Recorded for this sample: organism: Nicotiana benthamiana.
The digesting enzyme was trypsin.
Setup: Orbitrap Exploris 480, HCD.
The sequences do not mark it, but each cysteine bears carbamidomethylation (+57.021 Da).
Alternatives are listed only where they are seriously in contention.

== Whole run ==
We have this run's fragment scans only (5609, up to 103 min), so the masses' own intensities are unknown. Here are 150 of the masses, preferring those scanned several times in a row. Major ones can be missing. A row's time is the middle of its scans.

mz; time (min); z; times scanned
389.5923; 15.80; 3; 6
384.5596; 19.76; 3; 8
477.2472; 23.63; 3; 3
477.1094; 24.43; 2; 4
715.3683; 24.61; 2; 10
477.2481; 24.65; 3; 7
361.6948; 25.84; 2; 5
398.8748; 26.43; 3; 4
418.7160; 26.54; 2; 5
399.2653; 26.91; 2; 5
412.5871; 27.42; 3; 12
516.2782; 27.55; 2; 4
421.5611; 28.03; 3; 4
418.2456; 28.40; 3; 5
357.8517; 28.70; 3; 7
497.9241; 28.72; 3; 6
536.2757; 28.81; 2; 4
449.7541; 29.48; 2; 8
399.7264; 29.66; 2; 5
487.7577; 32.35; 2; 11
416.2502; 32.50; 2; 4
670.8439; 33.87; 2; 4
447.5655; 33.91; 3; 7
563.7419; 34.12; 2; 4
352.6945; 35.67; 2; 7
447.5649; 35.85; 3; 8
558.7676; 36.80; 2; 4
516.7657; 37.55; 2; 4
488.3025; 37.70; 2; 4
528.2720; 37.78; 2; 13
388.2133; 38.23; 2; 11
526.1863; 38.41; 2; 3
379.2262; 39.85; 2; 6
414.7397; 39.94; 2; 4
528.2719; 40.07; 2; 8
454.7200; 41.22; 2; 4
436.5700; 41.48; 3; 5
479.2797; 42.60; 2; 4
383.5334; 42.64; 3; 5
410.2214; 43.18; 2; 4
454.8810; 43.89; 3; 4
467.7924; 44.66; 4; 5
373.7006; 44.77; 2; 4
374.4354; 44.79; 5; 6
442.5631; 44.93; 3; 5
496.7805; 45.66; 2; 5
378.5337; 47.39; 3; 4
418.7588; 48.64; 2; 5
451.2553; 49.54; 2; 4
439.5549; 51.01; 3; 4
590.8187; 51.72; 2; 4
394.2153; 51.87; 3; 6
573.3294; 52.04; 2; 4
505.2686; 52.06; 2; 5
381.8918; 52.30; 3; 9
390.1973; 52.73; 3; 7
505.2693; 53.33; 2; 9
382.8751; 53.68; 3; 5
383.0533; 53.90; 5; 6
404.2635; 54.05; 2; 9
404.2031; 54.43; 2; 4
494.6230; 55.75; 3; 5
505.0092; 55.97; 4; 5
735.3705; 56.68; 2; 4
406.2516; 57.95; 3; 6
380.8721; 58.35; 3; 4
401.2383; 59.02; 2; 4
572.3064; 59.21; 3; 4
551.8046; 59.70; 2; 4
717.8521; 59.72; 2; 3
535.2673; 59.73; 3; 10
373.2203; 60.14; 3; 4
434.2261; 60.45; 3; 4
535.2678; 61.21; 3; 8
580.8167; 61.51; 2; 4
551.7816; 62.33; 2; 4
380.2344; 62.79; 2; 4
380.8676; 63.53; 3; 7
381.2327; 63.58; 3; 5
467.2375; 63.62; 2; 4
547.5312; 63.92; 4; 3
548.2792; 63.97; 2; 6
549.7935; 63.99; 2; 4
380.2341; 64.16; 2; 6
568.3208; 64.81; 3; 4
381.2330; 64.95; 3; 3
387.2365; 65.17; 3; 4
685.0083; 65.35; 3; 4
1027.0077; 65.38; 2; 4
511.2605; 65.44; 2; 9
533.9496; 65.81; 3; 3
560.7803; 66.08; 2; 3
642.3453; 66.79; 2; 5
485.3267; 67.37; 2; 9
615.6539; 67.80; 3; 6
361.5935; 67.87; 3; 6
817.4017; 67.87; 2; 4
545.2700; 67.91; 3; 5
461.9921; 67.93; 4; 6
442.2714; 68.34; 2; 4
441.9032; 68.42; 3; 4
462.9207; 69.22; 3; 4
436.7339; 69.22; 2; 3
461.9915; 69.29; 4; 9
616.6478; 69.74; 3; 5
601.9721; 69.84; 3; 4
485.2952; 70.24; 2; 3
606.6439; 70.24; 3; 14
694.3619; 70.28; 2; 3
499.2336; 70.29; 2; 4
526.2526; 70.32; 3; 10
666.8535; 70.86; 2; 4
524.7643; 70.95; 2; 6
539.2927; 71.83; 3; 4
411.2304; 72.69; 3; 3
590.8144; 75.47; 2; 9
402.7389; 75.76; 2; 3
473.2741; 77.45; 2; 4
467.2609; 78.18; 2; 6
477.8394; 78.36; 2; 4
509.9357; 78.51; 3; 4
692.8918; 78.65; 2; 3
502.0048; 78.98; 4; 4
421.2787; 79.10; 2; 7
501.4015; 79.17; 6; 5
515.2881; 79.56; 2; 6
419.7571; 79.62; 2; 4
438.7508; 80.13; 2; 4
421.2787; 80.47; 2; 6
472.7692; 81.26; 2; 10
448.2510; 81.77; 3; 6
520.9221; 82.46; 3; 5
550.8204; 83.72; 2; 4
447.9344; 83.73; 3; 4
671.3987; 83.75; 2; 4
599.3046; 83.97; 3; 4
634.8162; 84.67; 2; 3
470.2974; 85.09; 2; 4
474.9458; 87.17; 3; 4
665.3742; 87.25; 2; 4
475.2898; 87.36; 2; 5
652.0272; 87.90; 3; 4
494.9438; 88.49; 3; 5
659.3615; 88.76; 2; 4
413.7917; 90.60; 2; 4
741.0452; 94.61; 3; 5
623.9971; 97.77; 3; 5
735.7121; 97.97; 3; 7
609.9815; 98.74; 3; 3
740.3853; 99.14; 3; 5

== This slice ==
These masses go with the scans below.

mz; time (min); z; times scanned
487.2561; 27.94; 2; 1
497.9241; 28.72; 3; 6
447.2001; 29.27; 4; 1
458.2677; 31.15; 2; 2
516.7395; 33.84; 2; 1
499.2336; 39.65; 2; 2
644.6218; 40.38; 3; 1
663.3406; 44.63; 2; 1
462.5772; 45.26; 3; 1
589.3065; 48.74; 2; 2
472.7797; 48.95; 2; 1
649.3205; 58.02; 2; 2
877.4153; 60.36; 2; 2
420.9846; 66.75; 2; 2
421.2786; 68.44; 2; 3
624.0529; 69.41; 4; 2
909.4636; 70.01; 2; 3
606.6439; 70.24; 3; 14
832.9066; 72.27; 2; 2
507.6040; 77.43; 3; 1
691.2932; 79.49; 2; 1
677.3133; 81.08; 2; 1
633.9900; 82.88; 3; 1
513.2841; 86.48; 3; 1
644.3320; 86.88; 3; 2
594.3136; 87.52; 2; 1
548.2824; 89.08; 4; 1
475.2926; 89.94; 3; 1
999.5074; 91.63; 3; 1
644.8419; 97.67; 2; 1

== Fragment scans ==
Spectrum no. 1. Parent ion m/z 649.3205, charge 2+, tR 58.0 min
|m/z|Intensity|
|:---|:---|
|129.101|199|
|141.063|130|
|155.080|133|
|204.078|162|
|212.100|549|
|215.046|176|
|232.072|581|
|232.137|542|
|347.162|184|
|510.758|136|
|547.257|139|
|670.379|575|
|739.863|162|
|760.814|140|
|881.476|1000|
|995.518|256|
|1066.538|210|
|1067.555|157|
ID: ACANPNPIIDGR (99%)
Assigned peaks: [(204.078, "a2"), (212.100, "internal NP"), (232.072, "b2"), (232.137, "y2"), (347.162, "y3"), (670.379, "y6"), (881.476, "y8"), (995.518, "y9"), (1066.538, "y10")]

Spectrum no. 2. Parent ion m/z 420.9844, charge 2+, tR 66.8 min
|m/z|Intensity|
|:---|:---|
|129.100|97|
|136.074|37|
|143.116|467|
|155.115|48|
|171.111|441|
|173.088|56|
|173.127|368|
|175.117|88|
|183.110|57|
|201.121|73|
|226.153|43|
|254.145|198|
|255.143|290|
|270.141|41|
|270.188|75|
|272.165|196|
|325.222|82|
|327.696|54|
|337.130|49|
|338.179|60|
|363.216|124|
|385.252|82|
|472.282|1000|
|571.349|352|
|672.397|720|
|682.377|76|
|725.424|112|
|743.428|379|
ID: unassigned

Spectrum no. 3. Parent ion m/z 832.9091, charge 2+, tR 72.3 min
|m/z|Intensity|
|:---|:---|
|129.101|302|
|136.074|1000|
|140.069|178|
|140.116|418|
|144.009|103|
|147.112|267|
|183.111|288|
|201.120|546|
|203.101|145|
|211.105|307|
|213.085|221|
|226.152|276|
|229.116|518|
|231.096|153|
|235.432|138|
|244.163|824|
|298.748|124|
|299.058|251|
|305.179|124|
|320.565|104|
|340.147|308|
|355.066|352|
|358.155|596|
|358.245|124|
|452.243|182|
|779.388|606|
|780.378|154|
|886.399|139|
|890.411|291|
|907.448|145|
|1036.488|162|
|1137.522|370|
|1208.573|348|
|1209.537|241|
ID: EVEVATEQPTEFSAK (90%)
Assigned peaks: [(129.101, "y1-H2O"), (147.112, "y1"), (201.120, "a2"), (203.101, "internal TE-CO"), (211.105, "b2-H2O"), (213.085, "internal TE-H2O"), (229.116, "b2"), (231.096, "internal TE"), (305.179, "y3"), (340.147, "b3-H2O"), (358.155, "b3"), (452.243, "y4"), (779.388, "y7"), (886.399, "b8"), (890.411, "y8-NH3"), (907.448, "y8"), (1036.488, "y9"), (1137.522, "y10"), (1208.573, "y11")]

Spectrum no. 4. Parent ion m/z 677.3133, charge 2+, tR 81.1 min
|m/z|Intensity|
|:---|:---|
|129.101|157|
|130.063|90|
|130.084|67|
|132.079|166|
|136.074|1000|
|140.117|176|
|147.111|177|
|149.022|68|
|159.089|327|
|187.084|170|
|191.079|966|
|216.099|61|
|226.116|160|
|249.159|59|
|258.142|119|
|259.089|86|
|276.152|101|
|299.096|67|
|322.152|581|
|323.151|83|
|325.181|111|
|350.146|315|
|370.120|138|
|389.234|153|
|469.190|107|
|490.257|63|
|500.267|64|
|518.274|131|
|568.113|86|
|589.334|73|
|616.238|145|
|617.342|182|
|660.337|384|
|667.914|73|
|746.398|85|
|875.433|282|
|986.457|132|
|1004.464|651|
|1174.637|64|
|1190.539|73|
ID: YWEEEVELEK (99%)
Assigned peaks: [(129.101, "y1-H2O"), (130.084, "y1-NH3"), (136.074, "immonium Y"), (147.111, "y1"), (159.089, "immonium W"), (258.142, "y2-H2O"), (259.089, "internal EE"), (276.152, "y2"), (322.152, "a2"), (350.146, "b2"), (389.234, "y3"), (500.267, "y4-H2O"), (518.274, "y4"), (617.342, "y5"), (875.433, "y7"), (986.457, "y8-H2O"), (1004.464, "y8"), (1190.539, "y9")]

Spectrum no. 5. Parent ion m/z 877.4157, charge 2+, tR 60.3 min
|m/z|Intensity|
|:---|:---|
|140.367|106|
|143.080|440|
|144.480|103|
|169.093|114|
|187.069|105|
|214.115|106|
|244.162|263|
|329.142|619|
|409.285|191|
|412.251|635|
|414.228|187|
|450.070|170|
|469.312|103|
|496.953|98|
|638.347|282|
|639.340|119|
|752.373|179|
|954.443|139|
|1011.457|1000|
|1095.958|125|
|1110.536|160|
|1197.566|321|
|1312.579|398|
ID: NVDLDSAM(ox)M(ox)QNRSLK (90%)
Assigned peaks: [(214.115, "b2"), (329.142, "b3"), (1110.536, "y9"), (1197.566, "y10"), (1312.579, "y11")]

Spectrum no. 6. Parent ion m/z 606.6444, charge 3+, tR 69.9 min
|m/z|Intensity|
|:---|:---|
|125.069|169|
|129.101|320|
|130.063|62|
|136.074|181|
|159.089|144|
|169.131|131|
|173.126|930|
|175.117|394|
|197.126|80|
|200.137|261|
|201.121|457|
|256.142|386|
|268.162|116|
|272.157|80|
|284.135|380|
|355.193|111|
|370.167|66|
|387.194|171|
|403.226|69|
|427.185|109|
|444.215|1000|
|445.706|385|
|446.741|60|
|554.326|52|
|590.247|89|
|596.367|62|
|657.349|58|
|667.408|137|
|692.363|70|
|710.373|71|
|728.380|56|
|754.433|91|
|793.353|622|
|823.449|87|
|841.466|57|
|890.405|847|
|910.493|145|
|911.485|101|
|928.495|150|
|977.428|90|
ID: TVAKPVASSSPWYGPDR (99%)
Assigned peaks: [(136.074, "immonium Y"), (159.089, "immonium W"), (169.131, "internal PV-CO"), (173.126, "a2"), (175.117, "y1"), (197.126, "internal PV"), (200.137, "internal AK"), (201.121, "b2"), (256.142, "internal PW-CO"), (268.162, "internal PVA"), (272.157, "b3"), (284.135, "internal PW"), (355.193, "internal PVAS"), (370.167, "y3-NH3"), (387.194, "y3"), (427.185, "y4-NH3"), (444.215, "y4"), (445.706, "y7++"), (590.247, "y5-NH3"), (596.367, "b6"), (667.408, "b7"), (754.433, "b8"), (793.353, "y6"), (823.449, "b9-H2O"), (841.466, "b9"), (890.405, "y7"), (910.493, "b10-H2O"), (928.495, "b10"), (977.428, "y8")]

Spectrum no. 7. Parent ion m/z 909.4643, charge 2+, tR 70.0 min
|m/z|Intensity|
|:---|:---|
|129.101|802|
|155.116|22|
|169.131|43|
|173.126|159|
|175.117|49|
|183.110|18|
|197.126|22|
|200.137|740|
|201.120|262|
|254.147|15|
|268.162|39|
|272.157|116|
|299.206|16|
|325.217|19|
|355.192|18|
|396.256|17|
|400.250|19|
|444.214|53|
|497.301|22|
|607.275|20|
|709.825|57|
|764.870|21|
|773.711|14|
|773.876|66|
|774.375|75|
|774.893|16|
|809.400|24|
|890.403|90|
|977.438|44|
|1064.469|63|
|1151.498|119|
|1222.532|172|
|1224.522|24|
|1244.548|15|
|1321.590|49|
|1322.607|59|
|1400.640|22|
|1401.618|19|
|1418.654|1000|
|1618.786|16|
Same neutral mass as scan 6, at another charge and at about the same time. Shared peaks include scan 6's b2, b3, y1, y4, y7 and y8.
ID: TVAKPVASSSPWYGPDR (99%)
Assigned peaks: [(169.131, "internal PV-CO"), (173.126, "a2"), (175.117, "y1"), (183.110, "b2-H2O"), (197.126, "internal PV"), (200.137, "internal AK"), (201.120, "b2"), (254.147, "b3-H2O"), (268.162, "internal PVA"), (272.157, "b3"), (299.206, "internal VAK"), (325.217, "internal KPV"), (355.192, "internal PVAS"), (396.256, "internal VAKP"), (400.250, "b4"), (444.214, "y4"), (497.301, "b5"), (607.275, "y5"), (709.825, "y13++"), (764.870, "y14-H2O++"), (773.876, "y14++"), (774.375, "y14++ isotope"), (809.400, "y15++"), (890.403, "y7"), (977.438, "y8"), (1064.469, "y9"), (1151.498, "y10"), (1222.532, "y11"), (1321.590, "y12"), (1400.640, "y13-H2O"), (1401.618, "y13-NH3"), (1418.654, "y13")]

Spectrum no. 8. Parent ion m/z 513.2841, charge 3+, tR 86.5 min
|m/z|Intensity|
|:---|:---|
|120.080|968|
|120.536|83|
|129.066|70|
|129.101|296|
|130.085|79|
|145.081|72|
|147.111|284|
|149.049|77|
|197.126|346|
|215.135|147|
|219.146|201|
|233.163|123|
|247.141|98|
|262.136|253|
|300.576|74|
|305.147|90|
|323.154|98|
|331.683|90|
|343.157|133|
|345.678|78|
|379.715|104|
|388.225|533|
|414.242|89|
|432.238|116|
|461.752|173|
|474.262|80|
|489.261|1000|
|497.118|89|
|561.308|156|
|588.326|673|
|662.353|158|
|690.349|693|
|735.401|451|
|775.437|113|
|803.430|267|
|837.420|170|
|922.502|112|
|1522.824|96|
ID: RKEFEIFVGGLDK (99%)
Assigned peaks: [(120.080, "immonium F"), (129.101, "y1-H2O"), (130.085, "y1-NH3"), (147.111, "y1"), (219.146, "internal FV-CO"), (247.141, "internal FV"), (262.136, "y2"), (343.157, "internal GGLD"), (345.678, "b5++"), (414.242, "b3"), (432.238, "y4"), (489.261, "y5"), (561.308, "b4"), (588.326, "y6"), (662.353, "a5"), (690.349, "b5"), (735.401, "y7"), (775.437, "a6"), (803.430, "b6")]

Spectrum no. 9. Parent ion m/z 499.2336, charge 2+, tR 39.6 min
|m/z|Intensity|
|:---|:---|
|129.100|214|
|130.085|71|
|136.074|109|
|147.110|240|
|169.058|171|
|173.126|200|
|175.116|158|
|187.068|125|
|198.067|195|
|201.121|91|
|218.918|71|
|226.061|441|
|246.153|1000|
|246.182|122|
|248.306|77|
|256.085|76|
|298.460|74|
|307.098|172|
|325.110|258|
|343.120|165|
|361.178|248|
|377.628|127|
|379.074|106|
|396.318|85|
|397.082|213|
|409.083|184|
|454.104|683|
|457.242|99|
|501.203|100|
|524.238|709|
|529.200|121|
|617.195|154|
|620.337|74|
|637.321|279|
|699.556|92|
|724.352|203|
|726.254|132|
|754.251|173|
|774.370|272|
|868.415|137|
ID: EGSSLYDAR (99%)
Assigned peaks: [(136.074, "immonium Y"), (169.058, "b2-H2O"), (173.126, "internal SL-CO"), (175.116, "y1"), (187.068, "b2"), (201.121, "internal SL"), (246.153, "y2"), (256.085, "b3-H2O"), (343.120, "b4-H2O"), (361.178, "y3"), (524.238, "y4"), (637.321, "y5"), (724.352, "y6")]

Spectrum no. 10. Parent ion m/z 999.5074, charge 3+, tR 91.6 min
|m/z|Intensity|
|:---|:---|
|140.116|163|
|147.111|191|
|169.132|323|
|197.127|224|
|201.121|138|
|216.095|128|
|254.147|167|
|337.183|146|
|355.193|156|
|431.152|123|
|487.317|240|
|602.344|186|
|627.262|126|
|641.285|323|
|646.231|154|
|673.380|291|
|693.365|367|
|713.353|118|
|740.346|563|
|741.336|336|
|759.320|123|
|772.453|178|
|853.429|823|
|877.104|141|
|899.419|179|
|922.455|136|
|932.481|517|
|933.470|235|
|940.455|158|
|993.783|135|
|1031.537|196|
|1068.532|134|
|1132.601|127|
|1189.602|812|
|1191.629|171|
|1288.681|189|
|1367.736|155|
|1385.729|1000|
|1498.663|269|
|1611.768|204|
ID: LSSTHDVISQNNSDLPVGTVCVADVQLK (99%)
Assigned peaks: [(147.111, "y1"), (169.132, "internal PV-CO"), (197.127, "internal PV"), (201.121, "b2"), (216.095, "internal SQ"), (254.147, "internal PVG"), (355.193, "internal PVGT"), (487.317, "y4"), (602.344, "y5"), (641.285, "b6"), (673.380, "y6"), (693.365, "y13++"), (740.346, "b7"), (741.336, "b14-NH3++"), (772.453, "y7"), (853.429, "b8"), (922.455, "b9-H2O"), (932.481, "y8"), (940.455, "b9"), (1031.537, "y9"), (1068.532, "b10"), (1132.601, "y10"), (1189.602, "y11"), (1288.681, "y12"), (1367.736, "y13-H2O"), (1385.729, "y13"), (1498.663, "b14"), (1611.768, "b15")]

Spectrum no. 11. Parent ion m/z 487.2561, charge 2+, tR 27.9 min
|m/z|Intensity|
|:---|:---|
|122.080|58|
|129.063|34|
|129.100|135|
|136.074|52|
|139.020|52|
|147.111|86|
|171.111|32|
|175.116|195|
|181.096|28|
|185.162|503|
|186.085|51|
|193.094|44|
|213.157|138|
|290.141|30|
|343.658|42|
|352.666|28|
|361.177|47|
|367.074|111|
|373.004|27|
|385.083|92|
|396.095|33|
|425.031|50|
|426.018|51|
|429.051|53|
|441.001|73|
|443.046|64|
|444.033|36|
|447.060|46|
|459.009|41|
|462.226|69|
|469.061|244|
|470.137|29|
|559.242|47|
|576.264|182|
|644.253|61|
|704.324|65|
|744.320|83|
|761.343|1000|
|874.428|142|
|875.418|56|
ID: VLGQNTADR (99%)
Assigned peaks: [(171.111, "internal LG"), (175.116, "y1"), (185.162, "a2"), (186.085, "internal GQ"), (213.157, "b2"), (290.141, "y2"), (343.658, "y6-H2O++"), (352.666, "y6++"), (361.177, "y3"), (462.226, "y4"), (559.242, "y5-NH3"), (576.264, "y5"), (704.324, "y6"), (744.320, "y7-NH3"), (761.343, "y7"), (874.428, "y8")]

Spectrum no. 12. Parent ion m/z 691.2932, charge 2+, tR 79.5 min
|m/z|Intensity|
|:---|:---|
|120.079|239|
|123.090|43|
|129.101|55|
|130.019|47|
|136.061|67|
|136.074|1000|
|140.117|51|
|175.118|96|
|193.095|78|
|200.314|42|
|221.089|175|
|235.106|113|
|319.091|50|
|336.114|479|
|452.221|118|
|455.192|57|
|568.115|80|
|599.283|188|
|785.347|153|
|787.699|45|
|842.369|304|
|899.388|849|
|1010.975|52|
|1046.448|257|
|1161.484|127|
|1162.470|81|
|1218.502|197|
ID: YGDFGGGEFGGYR (99%)
Assigned peaks: [(120.079, "immonium F"), (136.074, "immonium Y"), (175.118, "y1"), (193.095, "a2"), (221.089, "b2"), (336.114, "b3"), (452.221, "y4"), (599.283, "y5"), (785.347, "y7"), (842.369, "y8"), (899.388, "y9"), (1046.448, "y10"), (1161.484, "y11"), (1218.502, "y12")]

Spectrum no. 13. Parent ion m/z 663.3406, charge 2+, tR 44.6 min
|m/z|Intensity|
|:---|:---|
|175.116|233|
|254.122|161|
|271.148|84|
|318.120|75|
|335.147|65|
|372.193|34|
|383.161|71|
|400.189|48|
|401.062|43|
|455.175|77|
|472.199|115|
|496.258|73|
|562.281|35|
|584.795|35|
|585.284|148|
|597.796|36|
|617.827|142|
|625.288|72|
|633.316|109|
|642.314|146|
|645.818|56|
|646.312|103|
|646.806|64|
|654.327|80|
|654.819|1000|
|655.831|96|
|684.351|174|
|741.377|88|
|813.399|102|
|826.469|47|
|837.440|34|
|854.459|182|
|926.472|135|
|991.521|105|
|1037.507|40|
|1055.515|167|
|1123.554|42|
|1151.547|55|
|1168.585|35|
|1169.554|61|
ID: NRELEVIHCR (99%)
Assigned peaks: [(175.116, "y1"), (254.122, "b2-NH3"), (271.148, "b2"), (318.120, "y2-NH3"), (335.147, "y2"), (372.193, "a3"), (383.161, "b3-NH3"), (400.189, "b3"), (455.175, "y3-NH3"), (472.199, "y3"), (496.258, "b8++"), (585.284, "y4"), (597.796, "y9-NH3++"), (625.288, "b5-NH3"), (642.314, "b5"), (654.327, "parent-H2O++"), (654.819, "parent-NH3++"), (684.351, "y5"), (741.377, "b6"), (813.399, "y6"), (826.469, "a7"), (837.440, "b7-NH3"), (854.459, "b7"), (926.472, "y7"), (991.521, "b8"), (1037.507, "y8-H2O"), (1055.515, "y8"), (1123.554, "a9"), (1151.547, "b9")]

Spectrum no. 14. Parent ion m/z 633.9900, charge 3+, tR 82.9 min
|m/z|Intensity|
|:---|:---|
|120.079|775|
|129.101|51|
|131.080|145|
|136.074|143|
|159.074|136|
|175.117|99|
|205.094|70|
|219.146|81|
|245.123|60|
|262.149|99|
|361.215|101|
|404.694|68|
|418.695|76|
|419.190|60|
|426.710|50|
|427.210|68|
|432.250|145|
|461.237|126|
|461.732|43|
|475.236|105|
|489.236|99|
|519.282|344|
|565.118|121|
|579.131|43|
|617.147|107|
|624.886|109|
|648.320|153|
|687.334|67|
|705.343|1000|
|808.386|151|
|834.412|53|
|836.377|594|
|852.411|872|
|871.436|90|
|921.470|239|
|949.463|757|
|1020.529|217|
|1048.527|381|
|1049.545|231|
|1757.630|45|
ID: SASSRPSYIVFGESAVSR (99%)
Assigned peaks: [(120.079, "immonium F"), (131.080, "a2"), (136.074, "immonium Y"), (159.074, "b2"), (175.117, "y1"), (205.094, "internal FG"), (245.123, "b5++"), (262.149, "y2"), (361.215, "y3"), (418.695, "b8++"), (426.710, "y8++"), (432.250, "y4"), (461.237, "internal PSYI"), (475.236, "b9++"), (489.236, "b5"), (519.282, "y5"), (648.320, "y6"), (687.334, "y7-H2O"), (705.343, "y7"), (808.386, "a8"), (834.412, "y8-H2O"), (836.377, "b8"), (852.411, "y8"), (871.436, "y16++"), (921.470, "a9"), (949.463, "b9"), (1020.529, "a10"), (1048.527, "b10")]

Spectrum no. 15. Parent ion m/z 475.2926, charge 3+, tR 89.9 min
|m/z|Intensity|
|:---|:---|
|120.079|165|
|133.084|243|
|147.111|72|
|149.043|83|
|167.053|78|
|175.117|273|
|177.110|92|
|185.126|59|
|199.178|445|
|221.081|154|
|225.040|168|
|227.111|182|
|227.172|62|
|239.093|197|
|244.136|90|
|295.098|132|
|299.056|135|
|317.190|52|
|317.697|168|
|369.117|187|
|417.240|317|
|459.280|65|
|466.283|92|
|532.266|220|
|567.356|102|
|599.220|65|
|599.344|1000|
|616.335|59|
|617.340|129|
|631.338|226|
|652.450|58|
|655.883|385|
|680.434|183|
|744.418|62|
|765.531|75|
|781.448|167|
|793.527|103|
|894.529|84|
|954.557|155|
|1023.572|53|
ID: LISRPLLVDLER (99%)
Assigned peaks: [(175.117, "y1"), (199.178, "a2"), (227.172, "b2"), (244.136, "internal SR"), (417.240, "y3"), (532.266, "y4"), (567.356, "b5"), (599.344, "y10++"), (631.338, "y5"), (655.883, "y11++"), (680.434, "b6"), (744.418, "y6"), (793.527, "b7"), (954.557, "y8")]

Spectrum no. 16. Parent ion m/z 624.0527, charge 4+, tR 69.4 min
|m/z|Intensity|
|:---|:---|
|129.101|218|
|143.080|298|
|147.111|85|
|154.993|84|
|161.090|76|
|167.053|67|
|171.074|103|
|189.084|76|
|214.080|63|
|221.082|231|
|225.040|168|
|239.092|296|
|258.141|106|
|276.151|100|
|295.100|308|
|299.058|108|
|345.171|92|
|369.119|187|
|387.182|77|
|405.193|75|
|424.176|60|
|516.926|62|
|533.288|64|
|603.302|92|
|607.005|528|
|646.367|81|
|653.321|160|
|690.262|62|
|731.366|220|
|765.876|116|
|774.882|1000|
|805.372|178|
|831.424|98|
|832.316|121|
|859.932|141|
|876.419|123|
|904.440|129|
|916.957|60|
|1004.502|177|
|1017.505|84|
ID: AASTESNNGVTGVDSIKDDVKEEK (90%)
Assigned peaks: [(129.101, "y1-H2O"), (143.080, "b2"), (147.111, "y1"), (258.141, "y2-H2O"), (276.151, "y2"), (387.182, "y3-H2O"), (405.193, "y3"), (533.288, "y4"), (653.321, "y11++"), (731.366, "y13++"), (831.424, "y15++"), (859.932, "y16++"), (916.957, "y17++"), (1017.505, "y19++")]

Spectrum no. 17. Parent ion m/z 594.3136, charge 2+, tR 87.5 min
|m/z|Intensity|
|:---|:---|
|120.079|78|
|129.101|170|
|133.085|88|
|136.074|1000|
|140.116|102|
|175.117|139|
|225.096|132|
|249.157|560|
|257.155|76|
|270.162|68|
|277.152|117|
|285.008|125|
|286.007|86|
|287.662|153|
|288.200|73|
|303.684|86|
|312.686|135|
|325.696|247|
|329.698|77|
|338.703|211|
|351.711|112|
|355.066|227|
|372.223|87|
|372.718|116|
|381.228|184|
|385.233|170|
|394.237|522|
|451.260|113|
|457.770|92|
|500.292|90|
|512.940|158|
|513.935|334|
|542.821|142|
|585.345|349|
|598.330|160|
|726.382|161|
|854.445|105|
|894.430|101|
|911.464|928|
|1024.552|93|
ID: YLGQQFYLR (99%)
Assigned peaks: [(120.079, "immonium F"), (136.074, "immonium Y"), (175.117, "y1"), (249.157, "a2"), (277.152, "b2"), (288.200, "y2"), (451.260, "y3"), (598.330, "y4"), (726.382, "y5"), (854.445, "y6"), (894.430, "y7-NH3"), (911.464, "y7"), (1024.552, "y8")]

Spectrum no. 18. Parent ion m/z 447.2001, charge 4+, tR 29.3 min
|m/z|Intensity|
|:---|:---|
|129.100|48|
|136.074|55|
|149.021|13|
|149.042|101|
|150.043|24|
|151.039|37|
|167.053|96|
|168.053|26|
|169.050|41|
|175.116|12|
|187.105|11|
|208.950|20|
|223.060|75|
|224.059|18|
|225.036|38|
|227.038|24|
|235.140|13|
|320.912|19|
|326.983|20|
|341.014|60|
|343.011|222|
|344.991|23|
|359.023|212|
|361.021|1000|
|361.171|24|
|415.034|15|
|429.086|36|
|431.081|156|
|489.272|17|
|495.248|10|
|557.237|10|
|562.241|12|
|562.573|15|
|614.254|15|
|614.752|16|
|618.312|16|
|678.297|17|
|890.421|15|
ID: TDDVKDSDEYEKGER (90%)
Assigned peaks: [(136.074, "immonium Y"), (175.116, "y1"), (489.272, "y4"), (562.241, "y14+++"), (562.573, "y14+++ isotope"), (614.254, "y10++"), (614.752, "y10++ isotope"), (618.312, "y5"), (678.297, "y11++")]

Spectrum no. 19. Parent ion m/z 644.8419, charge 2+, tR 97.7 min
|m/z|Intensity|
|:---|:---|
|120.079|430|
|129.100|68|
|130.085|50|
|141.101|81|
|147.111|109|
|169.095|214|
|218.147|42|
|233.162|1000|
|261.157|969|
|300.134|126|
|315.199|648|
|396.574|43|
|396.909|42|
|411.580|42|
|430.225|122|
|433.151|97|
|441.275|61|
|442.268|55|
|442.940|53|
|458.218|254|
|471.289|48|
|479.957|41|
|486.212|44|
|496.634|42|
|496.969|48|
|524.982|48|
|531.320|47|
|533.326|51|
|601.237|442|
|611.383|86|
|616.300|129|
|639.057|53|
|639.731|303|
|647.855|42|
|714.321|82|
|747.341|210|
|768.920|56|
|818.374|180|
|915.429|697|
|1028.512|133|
ID: FLLPAMWDPAK (99%)
Assigned peaks: [(120.079, "immonium F"), (129.100, "y1-H2O"), (130.085, "y1-NH3"), (141.101, "internal PA-CO"), (147.111, "y1"), (169.095, "internal PA"), (218.147, "y2"), (233.162, "a2"), (261.157, "b2"), (300.134, "internal PAM"), (315.199, "y3"), (430.225, "y4"), (433.151, "internal MWD"), (458.218, "y8++"), (471.289, "b4"), (486.212, "internal PAMW"), (601.237, "internal PAMWD"), (616.300, "y5"), (747.341, "y6"), (818.374, "y7"), (915.429, "y8"), (1028.512, "y9")]

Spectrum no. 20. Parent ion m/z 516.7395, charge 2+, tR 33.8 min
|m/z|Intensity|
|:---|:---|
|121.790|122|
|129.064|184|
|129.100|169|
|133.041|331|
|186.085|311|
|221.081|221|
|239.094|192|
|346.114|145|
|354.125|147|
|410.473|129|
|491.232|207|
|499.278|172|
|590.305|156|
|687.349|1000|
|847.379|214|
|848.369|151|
ID: GQCPVVGCR (90%)
Assigned peaks: [(133.041, "immonium C(cam)"), (186.085, "b2"), (346.114, "b3"), (491.232, "y4"), (590.305, "y5"), (687.349, "y6"), (847.379, "y7")]

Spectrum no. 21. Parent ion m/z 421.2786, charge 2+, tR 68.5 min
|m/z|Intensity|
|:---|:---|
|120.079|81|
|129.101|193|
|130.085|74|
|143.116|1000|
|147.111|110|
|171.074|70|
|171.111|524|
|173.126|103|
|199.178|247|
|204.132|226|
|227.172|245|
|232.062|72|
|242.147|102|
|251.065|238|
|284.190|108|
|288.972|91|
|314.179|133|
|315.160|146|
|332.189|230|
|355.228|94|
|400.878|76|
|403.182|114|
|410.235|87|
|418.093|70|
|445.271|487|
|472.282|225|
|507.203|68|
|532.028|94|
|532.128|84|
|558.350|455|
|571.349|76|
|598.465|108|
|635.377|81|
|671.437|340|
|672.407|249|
ID: AVLLLQGK (50%) or AVIILQGK (25%) or AVILLQGK (25%)
Assigned peaks for the first candidate: [(129.101, "y1-H2O"), (130.085, "y1-NH3"), (143.116, "a2"), (147.111, "y1"), (171.111, "b2"), (199.178, "internal LL-CO"), (204.132, "y2"), (227.172, "internal LL"), (242.147, "internal LQ"), (284.190, "b3"), (314.179, "y3-H2O"), (315.160, "y3-NH3"), (332.189, "y3"), (355.228, "internal LLQ"), (445.271, "y4"), (558.350, "y5"), (671.437, "y6")]

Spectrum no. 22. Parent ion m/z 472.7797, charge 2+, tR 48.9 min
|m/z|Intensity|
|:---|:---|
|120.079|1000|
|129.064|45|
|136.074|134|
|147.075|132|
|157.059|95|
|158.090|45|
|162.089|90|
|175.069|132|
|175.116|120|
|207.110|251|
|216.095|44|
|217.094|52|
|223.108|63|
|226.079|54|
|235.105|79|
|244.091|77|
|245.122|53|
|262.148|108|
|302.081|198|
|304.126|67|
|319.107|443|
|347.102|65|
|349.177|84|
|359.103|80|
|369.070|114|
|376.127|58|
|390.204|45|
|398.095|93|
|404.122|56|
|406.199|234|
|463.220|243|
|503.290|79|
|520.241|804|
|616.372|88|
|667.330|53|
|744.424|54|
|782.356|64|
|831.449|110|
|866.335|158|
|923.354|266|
ID: ISQIIQSR (90%)
Assigned peaks: [(158.090, "y1-NH3"), (175.116, "y1"), (245.122, "y2-NH3"), (262.148, "y2"), (390.204, "y3"), (503.290, "y4"), (616.372, "y5"), (744.424, "y6"), (831.449, "y7")]

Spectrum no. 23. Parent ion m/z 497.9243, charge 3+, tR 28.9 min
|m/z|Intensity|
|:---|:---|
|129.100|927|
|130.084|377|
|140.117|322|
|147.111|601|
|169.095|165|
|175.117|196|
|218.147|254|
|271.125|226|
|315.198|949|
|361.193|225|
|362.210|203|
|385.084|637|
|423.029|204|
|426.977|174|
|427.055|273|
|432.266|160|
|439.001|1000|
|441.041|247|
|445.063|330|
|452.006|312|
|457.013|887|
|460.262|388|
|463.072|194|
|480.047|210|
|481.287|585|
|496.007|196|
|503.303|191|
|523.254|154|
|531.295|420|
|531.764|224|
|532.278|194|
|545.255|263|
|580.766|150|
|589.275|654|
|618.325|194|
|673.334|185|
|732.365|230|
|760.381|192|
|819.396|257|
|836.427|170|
ID: RGFVASNSKDDPAK (99%)
Assigned peaks: [(129.100, "y1-H2O"), (130.084, "y1-NH3"), (147.111, "y1"), (169.095, "internal PA"), (218.147, "y2"), (315.198, "y3"), (361.193, "b3"), (432.266, "a4"), (460.262, "b4"), (503.303, "a5"), (523.254, "b10-NH3++"), (531.295, "b5"), (531.764, "b10++"), (545.255, "y5"), (580.766, "b11-NH3++"), (589.275, "b11++"), (618.325, "b6"), (673.334, "y6"), (732.365, "b7"), (760.381, "y7"), (819.396, "b8")]

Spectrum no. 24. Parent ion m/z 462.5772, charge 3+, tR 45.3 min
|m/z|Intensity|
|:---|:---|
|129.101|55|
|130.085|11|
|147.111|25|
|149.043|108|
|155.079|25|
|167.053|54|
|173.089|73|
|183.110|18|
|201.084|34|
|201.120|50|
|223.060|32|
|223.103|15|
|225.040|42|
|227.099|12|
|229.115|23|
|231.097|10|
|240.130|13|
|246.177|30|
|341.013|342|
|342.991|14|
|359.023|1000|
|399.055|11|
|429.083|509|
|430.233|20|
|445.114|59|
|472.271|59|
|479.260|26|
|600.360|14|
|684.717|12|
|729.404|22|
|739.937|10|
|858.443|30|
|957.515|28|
ID: AEEVVEEKPEVK (90%)
Assigned peaks: [(129.101, "y1-H2O"), (130.085, "y1-NH3"), (147.111, "y1"), (173.089, "a2"), (201.084, "b2"), (246.177, "y2"), (472.271, "y4"), (479.260, "y8++"), (600.360, "y5"), (729.404, "y6"), (858.443, "y7"), (957.515, "y8")]

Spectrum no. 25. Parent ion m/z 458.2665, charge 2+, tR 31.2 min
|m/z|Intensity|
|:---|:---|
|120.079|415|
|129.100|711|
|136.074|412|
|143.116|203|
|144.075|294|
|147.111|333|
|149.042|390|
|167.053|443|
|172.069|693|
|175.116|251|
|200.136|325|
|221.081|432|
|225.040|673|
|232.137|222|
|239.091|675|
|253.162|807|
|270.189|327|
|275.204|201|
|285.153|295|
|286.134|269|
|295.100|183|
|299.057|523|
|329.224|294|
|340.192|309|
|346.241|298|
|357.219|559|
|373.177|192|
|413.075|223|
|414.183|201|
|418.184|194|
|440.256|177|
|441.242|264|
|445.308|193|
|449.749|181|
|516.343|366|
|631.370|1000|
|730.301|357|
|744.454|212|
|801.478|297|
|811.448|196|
ID: NGLDAVAKK (99%)
Assigned peaks: [(129.100, "y1-H2O"), (144.075, "a2"), (147.111, "y1"), (172.069, "b2"), (275.204, "y2"), (285.153, "b3"), (286.134, "internal GLD"), (346.241, "y3"), (445.308, "y4"), (449.749, "parent-NH3++"), (516.343, "y5"), (631.370, "y6"), (744.454, "y7"), (801.478, "y8")]

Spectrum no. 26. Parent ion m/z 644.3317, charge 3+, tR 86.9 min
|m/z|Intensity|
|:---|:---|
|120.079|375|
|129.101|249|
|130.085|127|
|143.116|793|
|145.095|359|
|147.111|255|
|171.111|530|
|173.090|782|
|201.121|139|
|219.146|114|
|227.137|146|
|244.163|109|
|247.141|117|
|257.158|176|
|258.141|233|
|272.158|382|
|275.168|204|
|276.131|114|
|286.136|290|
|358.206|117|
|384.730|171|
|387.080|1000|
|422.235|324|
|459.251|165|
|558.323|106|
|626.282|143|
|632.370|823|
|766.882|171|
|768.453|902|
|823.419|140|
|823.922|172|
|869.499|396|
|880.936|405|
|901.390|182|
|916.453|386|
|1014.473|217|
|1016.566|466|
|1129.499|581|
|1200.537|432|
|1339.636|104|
ID: VADINLRGESEDPLFQK (99%)
Assigned peaks: [(120.079, "immonium F"), (129.101, "y1-H2O"), (130.085, "y1-NH3"), (143.116, "a2"), (147.111, "y1"), (171.111, "b2"), (257.158, "y2-H2O"), (258.141, "a3"), (275.168, "y2"), (286.136, "b3"), (422.235, "y3"), (632.370, "y5"), (766.882, "y13++"), (823.419, "y14++"), (823.922, "y14++ isotope"), (880.936, "y15++"), (916.453, "y16++")]
Likely also present: TAVFTPLVTNPK, charge 2, m/z 644.37; its peaks: b2 173.090, y2 244.163, b3 272.158, y3 358.206, y4 459.251, y7 768.453, y8 869.499, y9 1016.566

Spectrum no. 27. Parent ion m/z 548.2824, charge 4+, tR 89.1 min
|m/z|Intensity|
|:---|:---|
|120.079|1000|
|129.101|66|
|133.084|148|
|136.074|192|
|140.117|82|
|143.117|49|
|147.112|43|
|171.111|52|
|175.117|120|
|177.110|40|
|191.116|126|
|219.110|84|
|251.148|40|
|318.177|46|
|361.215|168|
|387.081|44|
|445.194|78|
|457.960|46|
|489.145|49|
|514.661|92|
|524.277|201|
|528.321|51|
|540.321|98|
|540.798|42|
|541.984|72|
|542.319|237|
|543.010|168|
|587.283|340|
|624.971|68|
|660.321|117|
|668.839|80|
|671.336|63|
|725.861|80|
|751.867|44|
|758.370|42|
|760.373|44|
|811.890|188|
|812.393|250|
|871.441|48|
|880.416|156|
ID: FAVIHGDNPRPDISFYSVR (99%)
Assigned peaks: [(120.079, "immonium F"), (136.074, "immonium Y"), (143.117, "internal AV-CO"), (171.111, "internal AV"), (175.117, "y1"), (191.116, "a2"), (219.110, "b2"), (251.148, "internal IH"), (318.177, "b3"), (361.215, "y3"), (524.277, "y4"), (587.283, "y15+++"), (624.971, "y16+++"), (660.321, "b12++"), (668.839, "y11++"), (671.336, "y5"), (725.861, "y12++"), (751.867, "b14-NH3++"), (758.370, "y6"), (760.373, "b14++"), (811.890, "y14++"), (812.393, "y14++ isotope"), (880.416, "y15++")]

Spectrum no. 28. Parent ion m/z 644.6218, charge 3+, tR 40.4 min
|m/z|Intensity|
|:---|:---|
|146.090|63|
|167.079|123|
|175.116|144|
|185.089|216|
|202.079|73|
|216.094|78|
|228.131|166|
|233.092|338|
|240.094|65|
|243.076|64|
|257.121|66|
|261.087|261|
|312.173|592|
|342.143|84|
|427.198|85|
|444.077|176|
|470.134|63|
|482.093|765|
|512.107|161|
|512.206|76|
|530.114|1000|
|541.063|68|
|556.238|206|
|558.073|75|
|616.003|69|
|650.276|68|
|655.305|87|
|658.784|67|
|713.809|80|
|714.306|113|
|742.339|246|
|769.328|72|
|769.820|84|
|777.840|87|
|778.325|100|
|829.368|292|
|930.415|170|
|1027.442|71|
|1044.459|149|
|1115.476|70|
ID: EMVQQSNANTSSVEDHR (99%)
Assigned peaks: [(175.116, "y1"), (202.079, "internal SN"), (216.094, "internal QS"), (228.131, "internal VQ"), (233.092, "a2"), (243.076, "b2-H2O"), (257.121, "internal QQ"), (261.087, "b2"), (312.173, "y2"), (342.143, "b3-H2O"), (427.198, "y3"), (556.238, "y4"), (650.276, "y12-NH3++"), (655.305, "y5"), (658.784, "y12++"), (713.809, "y13-H2O++"), (714.306, "y13-NH3++"), (742.339, "y6"), (777.840, "y14-H2O++"), (778.325, "y14-NH3++"), (829.368, "y7"), (930.415, "y8"), (1044.459, "y9")]

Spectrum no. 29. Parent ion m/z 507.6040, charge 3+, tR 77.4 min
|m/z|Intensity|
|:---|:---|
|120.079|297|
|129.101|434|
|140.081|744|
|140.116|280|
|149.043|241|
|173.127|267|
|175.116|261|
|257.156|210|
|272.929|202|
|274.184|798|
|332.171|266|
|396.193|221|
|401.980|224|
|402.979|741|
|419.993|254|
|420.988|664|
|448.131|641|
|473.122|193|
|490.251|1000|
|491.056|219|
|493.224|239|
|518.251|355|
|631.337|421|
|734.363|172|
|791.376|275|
ID: HFHALGAGVIEDVR (99%)
Assigned peaks: [(120.079, "immonium F"), (175.116, "y1"), (257.156, "y2-NH3"), (274.184, "y2"), (332.171, "b6++"), (396.193, "b8++"), (493.224, "b4"), (518.251, "y4"), (631.337, "y5"), (734.363, "b7"), (791.376, "b8")]

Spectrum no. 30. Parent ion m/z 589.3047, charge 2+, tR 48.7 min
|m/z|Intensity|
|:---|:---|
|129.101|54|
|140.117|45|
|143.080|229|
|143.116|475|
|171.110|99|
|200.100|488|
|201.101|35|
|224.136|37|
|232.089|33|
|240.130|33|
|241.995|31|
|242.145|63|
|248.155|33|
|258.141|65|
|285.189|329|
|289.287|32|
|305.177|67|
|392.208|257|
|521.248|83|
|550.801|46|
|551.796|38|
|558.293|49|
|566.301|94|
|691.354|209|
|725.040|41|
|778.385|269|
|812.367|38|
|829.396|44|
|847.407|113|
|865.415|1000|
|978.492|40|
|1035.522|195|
ID: AAGISSGLESGTK (99%)
Assigned peaks: [(129.101, "y1-H2O"), (143.080, "b2"), (143.116, "internal GI-CO"), (171.110, "internal GI"), (200.100, "b3"), (232.089, "internal SSG"), (240.130, "internal GIS-H2O"), (242.145, "internal AGI"), (248.155, "y2"), (258.141, "internal GIS"), (305.177, "y3"), (392.208, "y4"), (521.248, "y5"), (691.354, "y7"), (778.385, "y8"), (847.407, "y9-H2O"), (865.415, "y9"), (978.492, "y10"), (1035.522, "y11")]

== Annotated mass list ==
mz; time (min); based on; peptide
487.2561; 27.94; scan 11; VLGQNTADR
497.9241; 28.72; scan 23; RGFVASNSKDDPAK
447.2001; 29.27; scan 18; TDDVKDSDEYEKGER
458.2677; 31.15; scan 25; NGLDAVAKK
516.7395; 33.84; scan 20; GQCPVVGCR
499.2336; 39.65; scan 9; EGSSLYDAR
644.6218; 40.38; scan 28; EMVQQSNANTSSVEDHR
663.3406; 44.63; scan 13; NRELEVIHCR
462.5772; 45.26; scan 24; AEEVVEEKPEVK
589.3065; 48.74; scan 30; AAGISSGLESGTK
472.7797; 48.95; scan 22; ISQIIQSR
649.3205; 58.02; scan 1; ACANPNPIIDGR
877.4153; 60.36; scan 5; NVDLDSAM(ox)M(ox)QNRSLK
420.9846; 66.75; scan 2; unlabelled
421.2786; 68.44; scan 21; AVLLLQGK (I or L uncertain)
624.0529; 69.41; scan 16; AASTESNNGVTGVDSIKDDVKEEK
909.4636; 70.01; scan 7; TVAKPVASSSPWYGPDR
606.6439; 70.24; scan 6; TVAKPVASSSPWYGPDR
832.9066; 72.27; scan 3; EVEVATEQPTEFSAK
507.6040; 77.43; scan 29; HFHALGAGVIEDVR
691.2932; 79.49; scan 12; YGDFGGGEFGGYR
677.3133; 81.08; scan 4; YWEEEVELEK
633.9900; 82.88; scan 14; SASSRPSYIVFGESAVSR
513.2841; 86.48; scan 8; RKEFEIFVGGLDK
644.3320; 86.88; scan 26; VADINLRGESEDPLFQK
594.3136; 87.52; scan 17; YLGQQFYLR
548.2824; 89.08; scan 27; FAVIHGDNPRPDISFYSVR
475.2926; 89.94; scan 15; LISRPLLVDLER
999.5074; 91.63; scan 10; LSSTHDVISQNNSDLPVGTVCVADVQLK
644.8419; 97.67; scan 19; FLLPAMWDPAK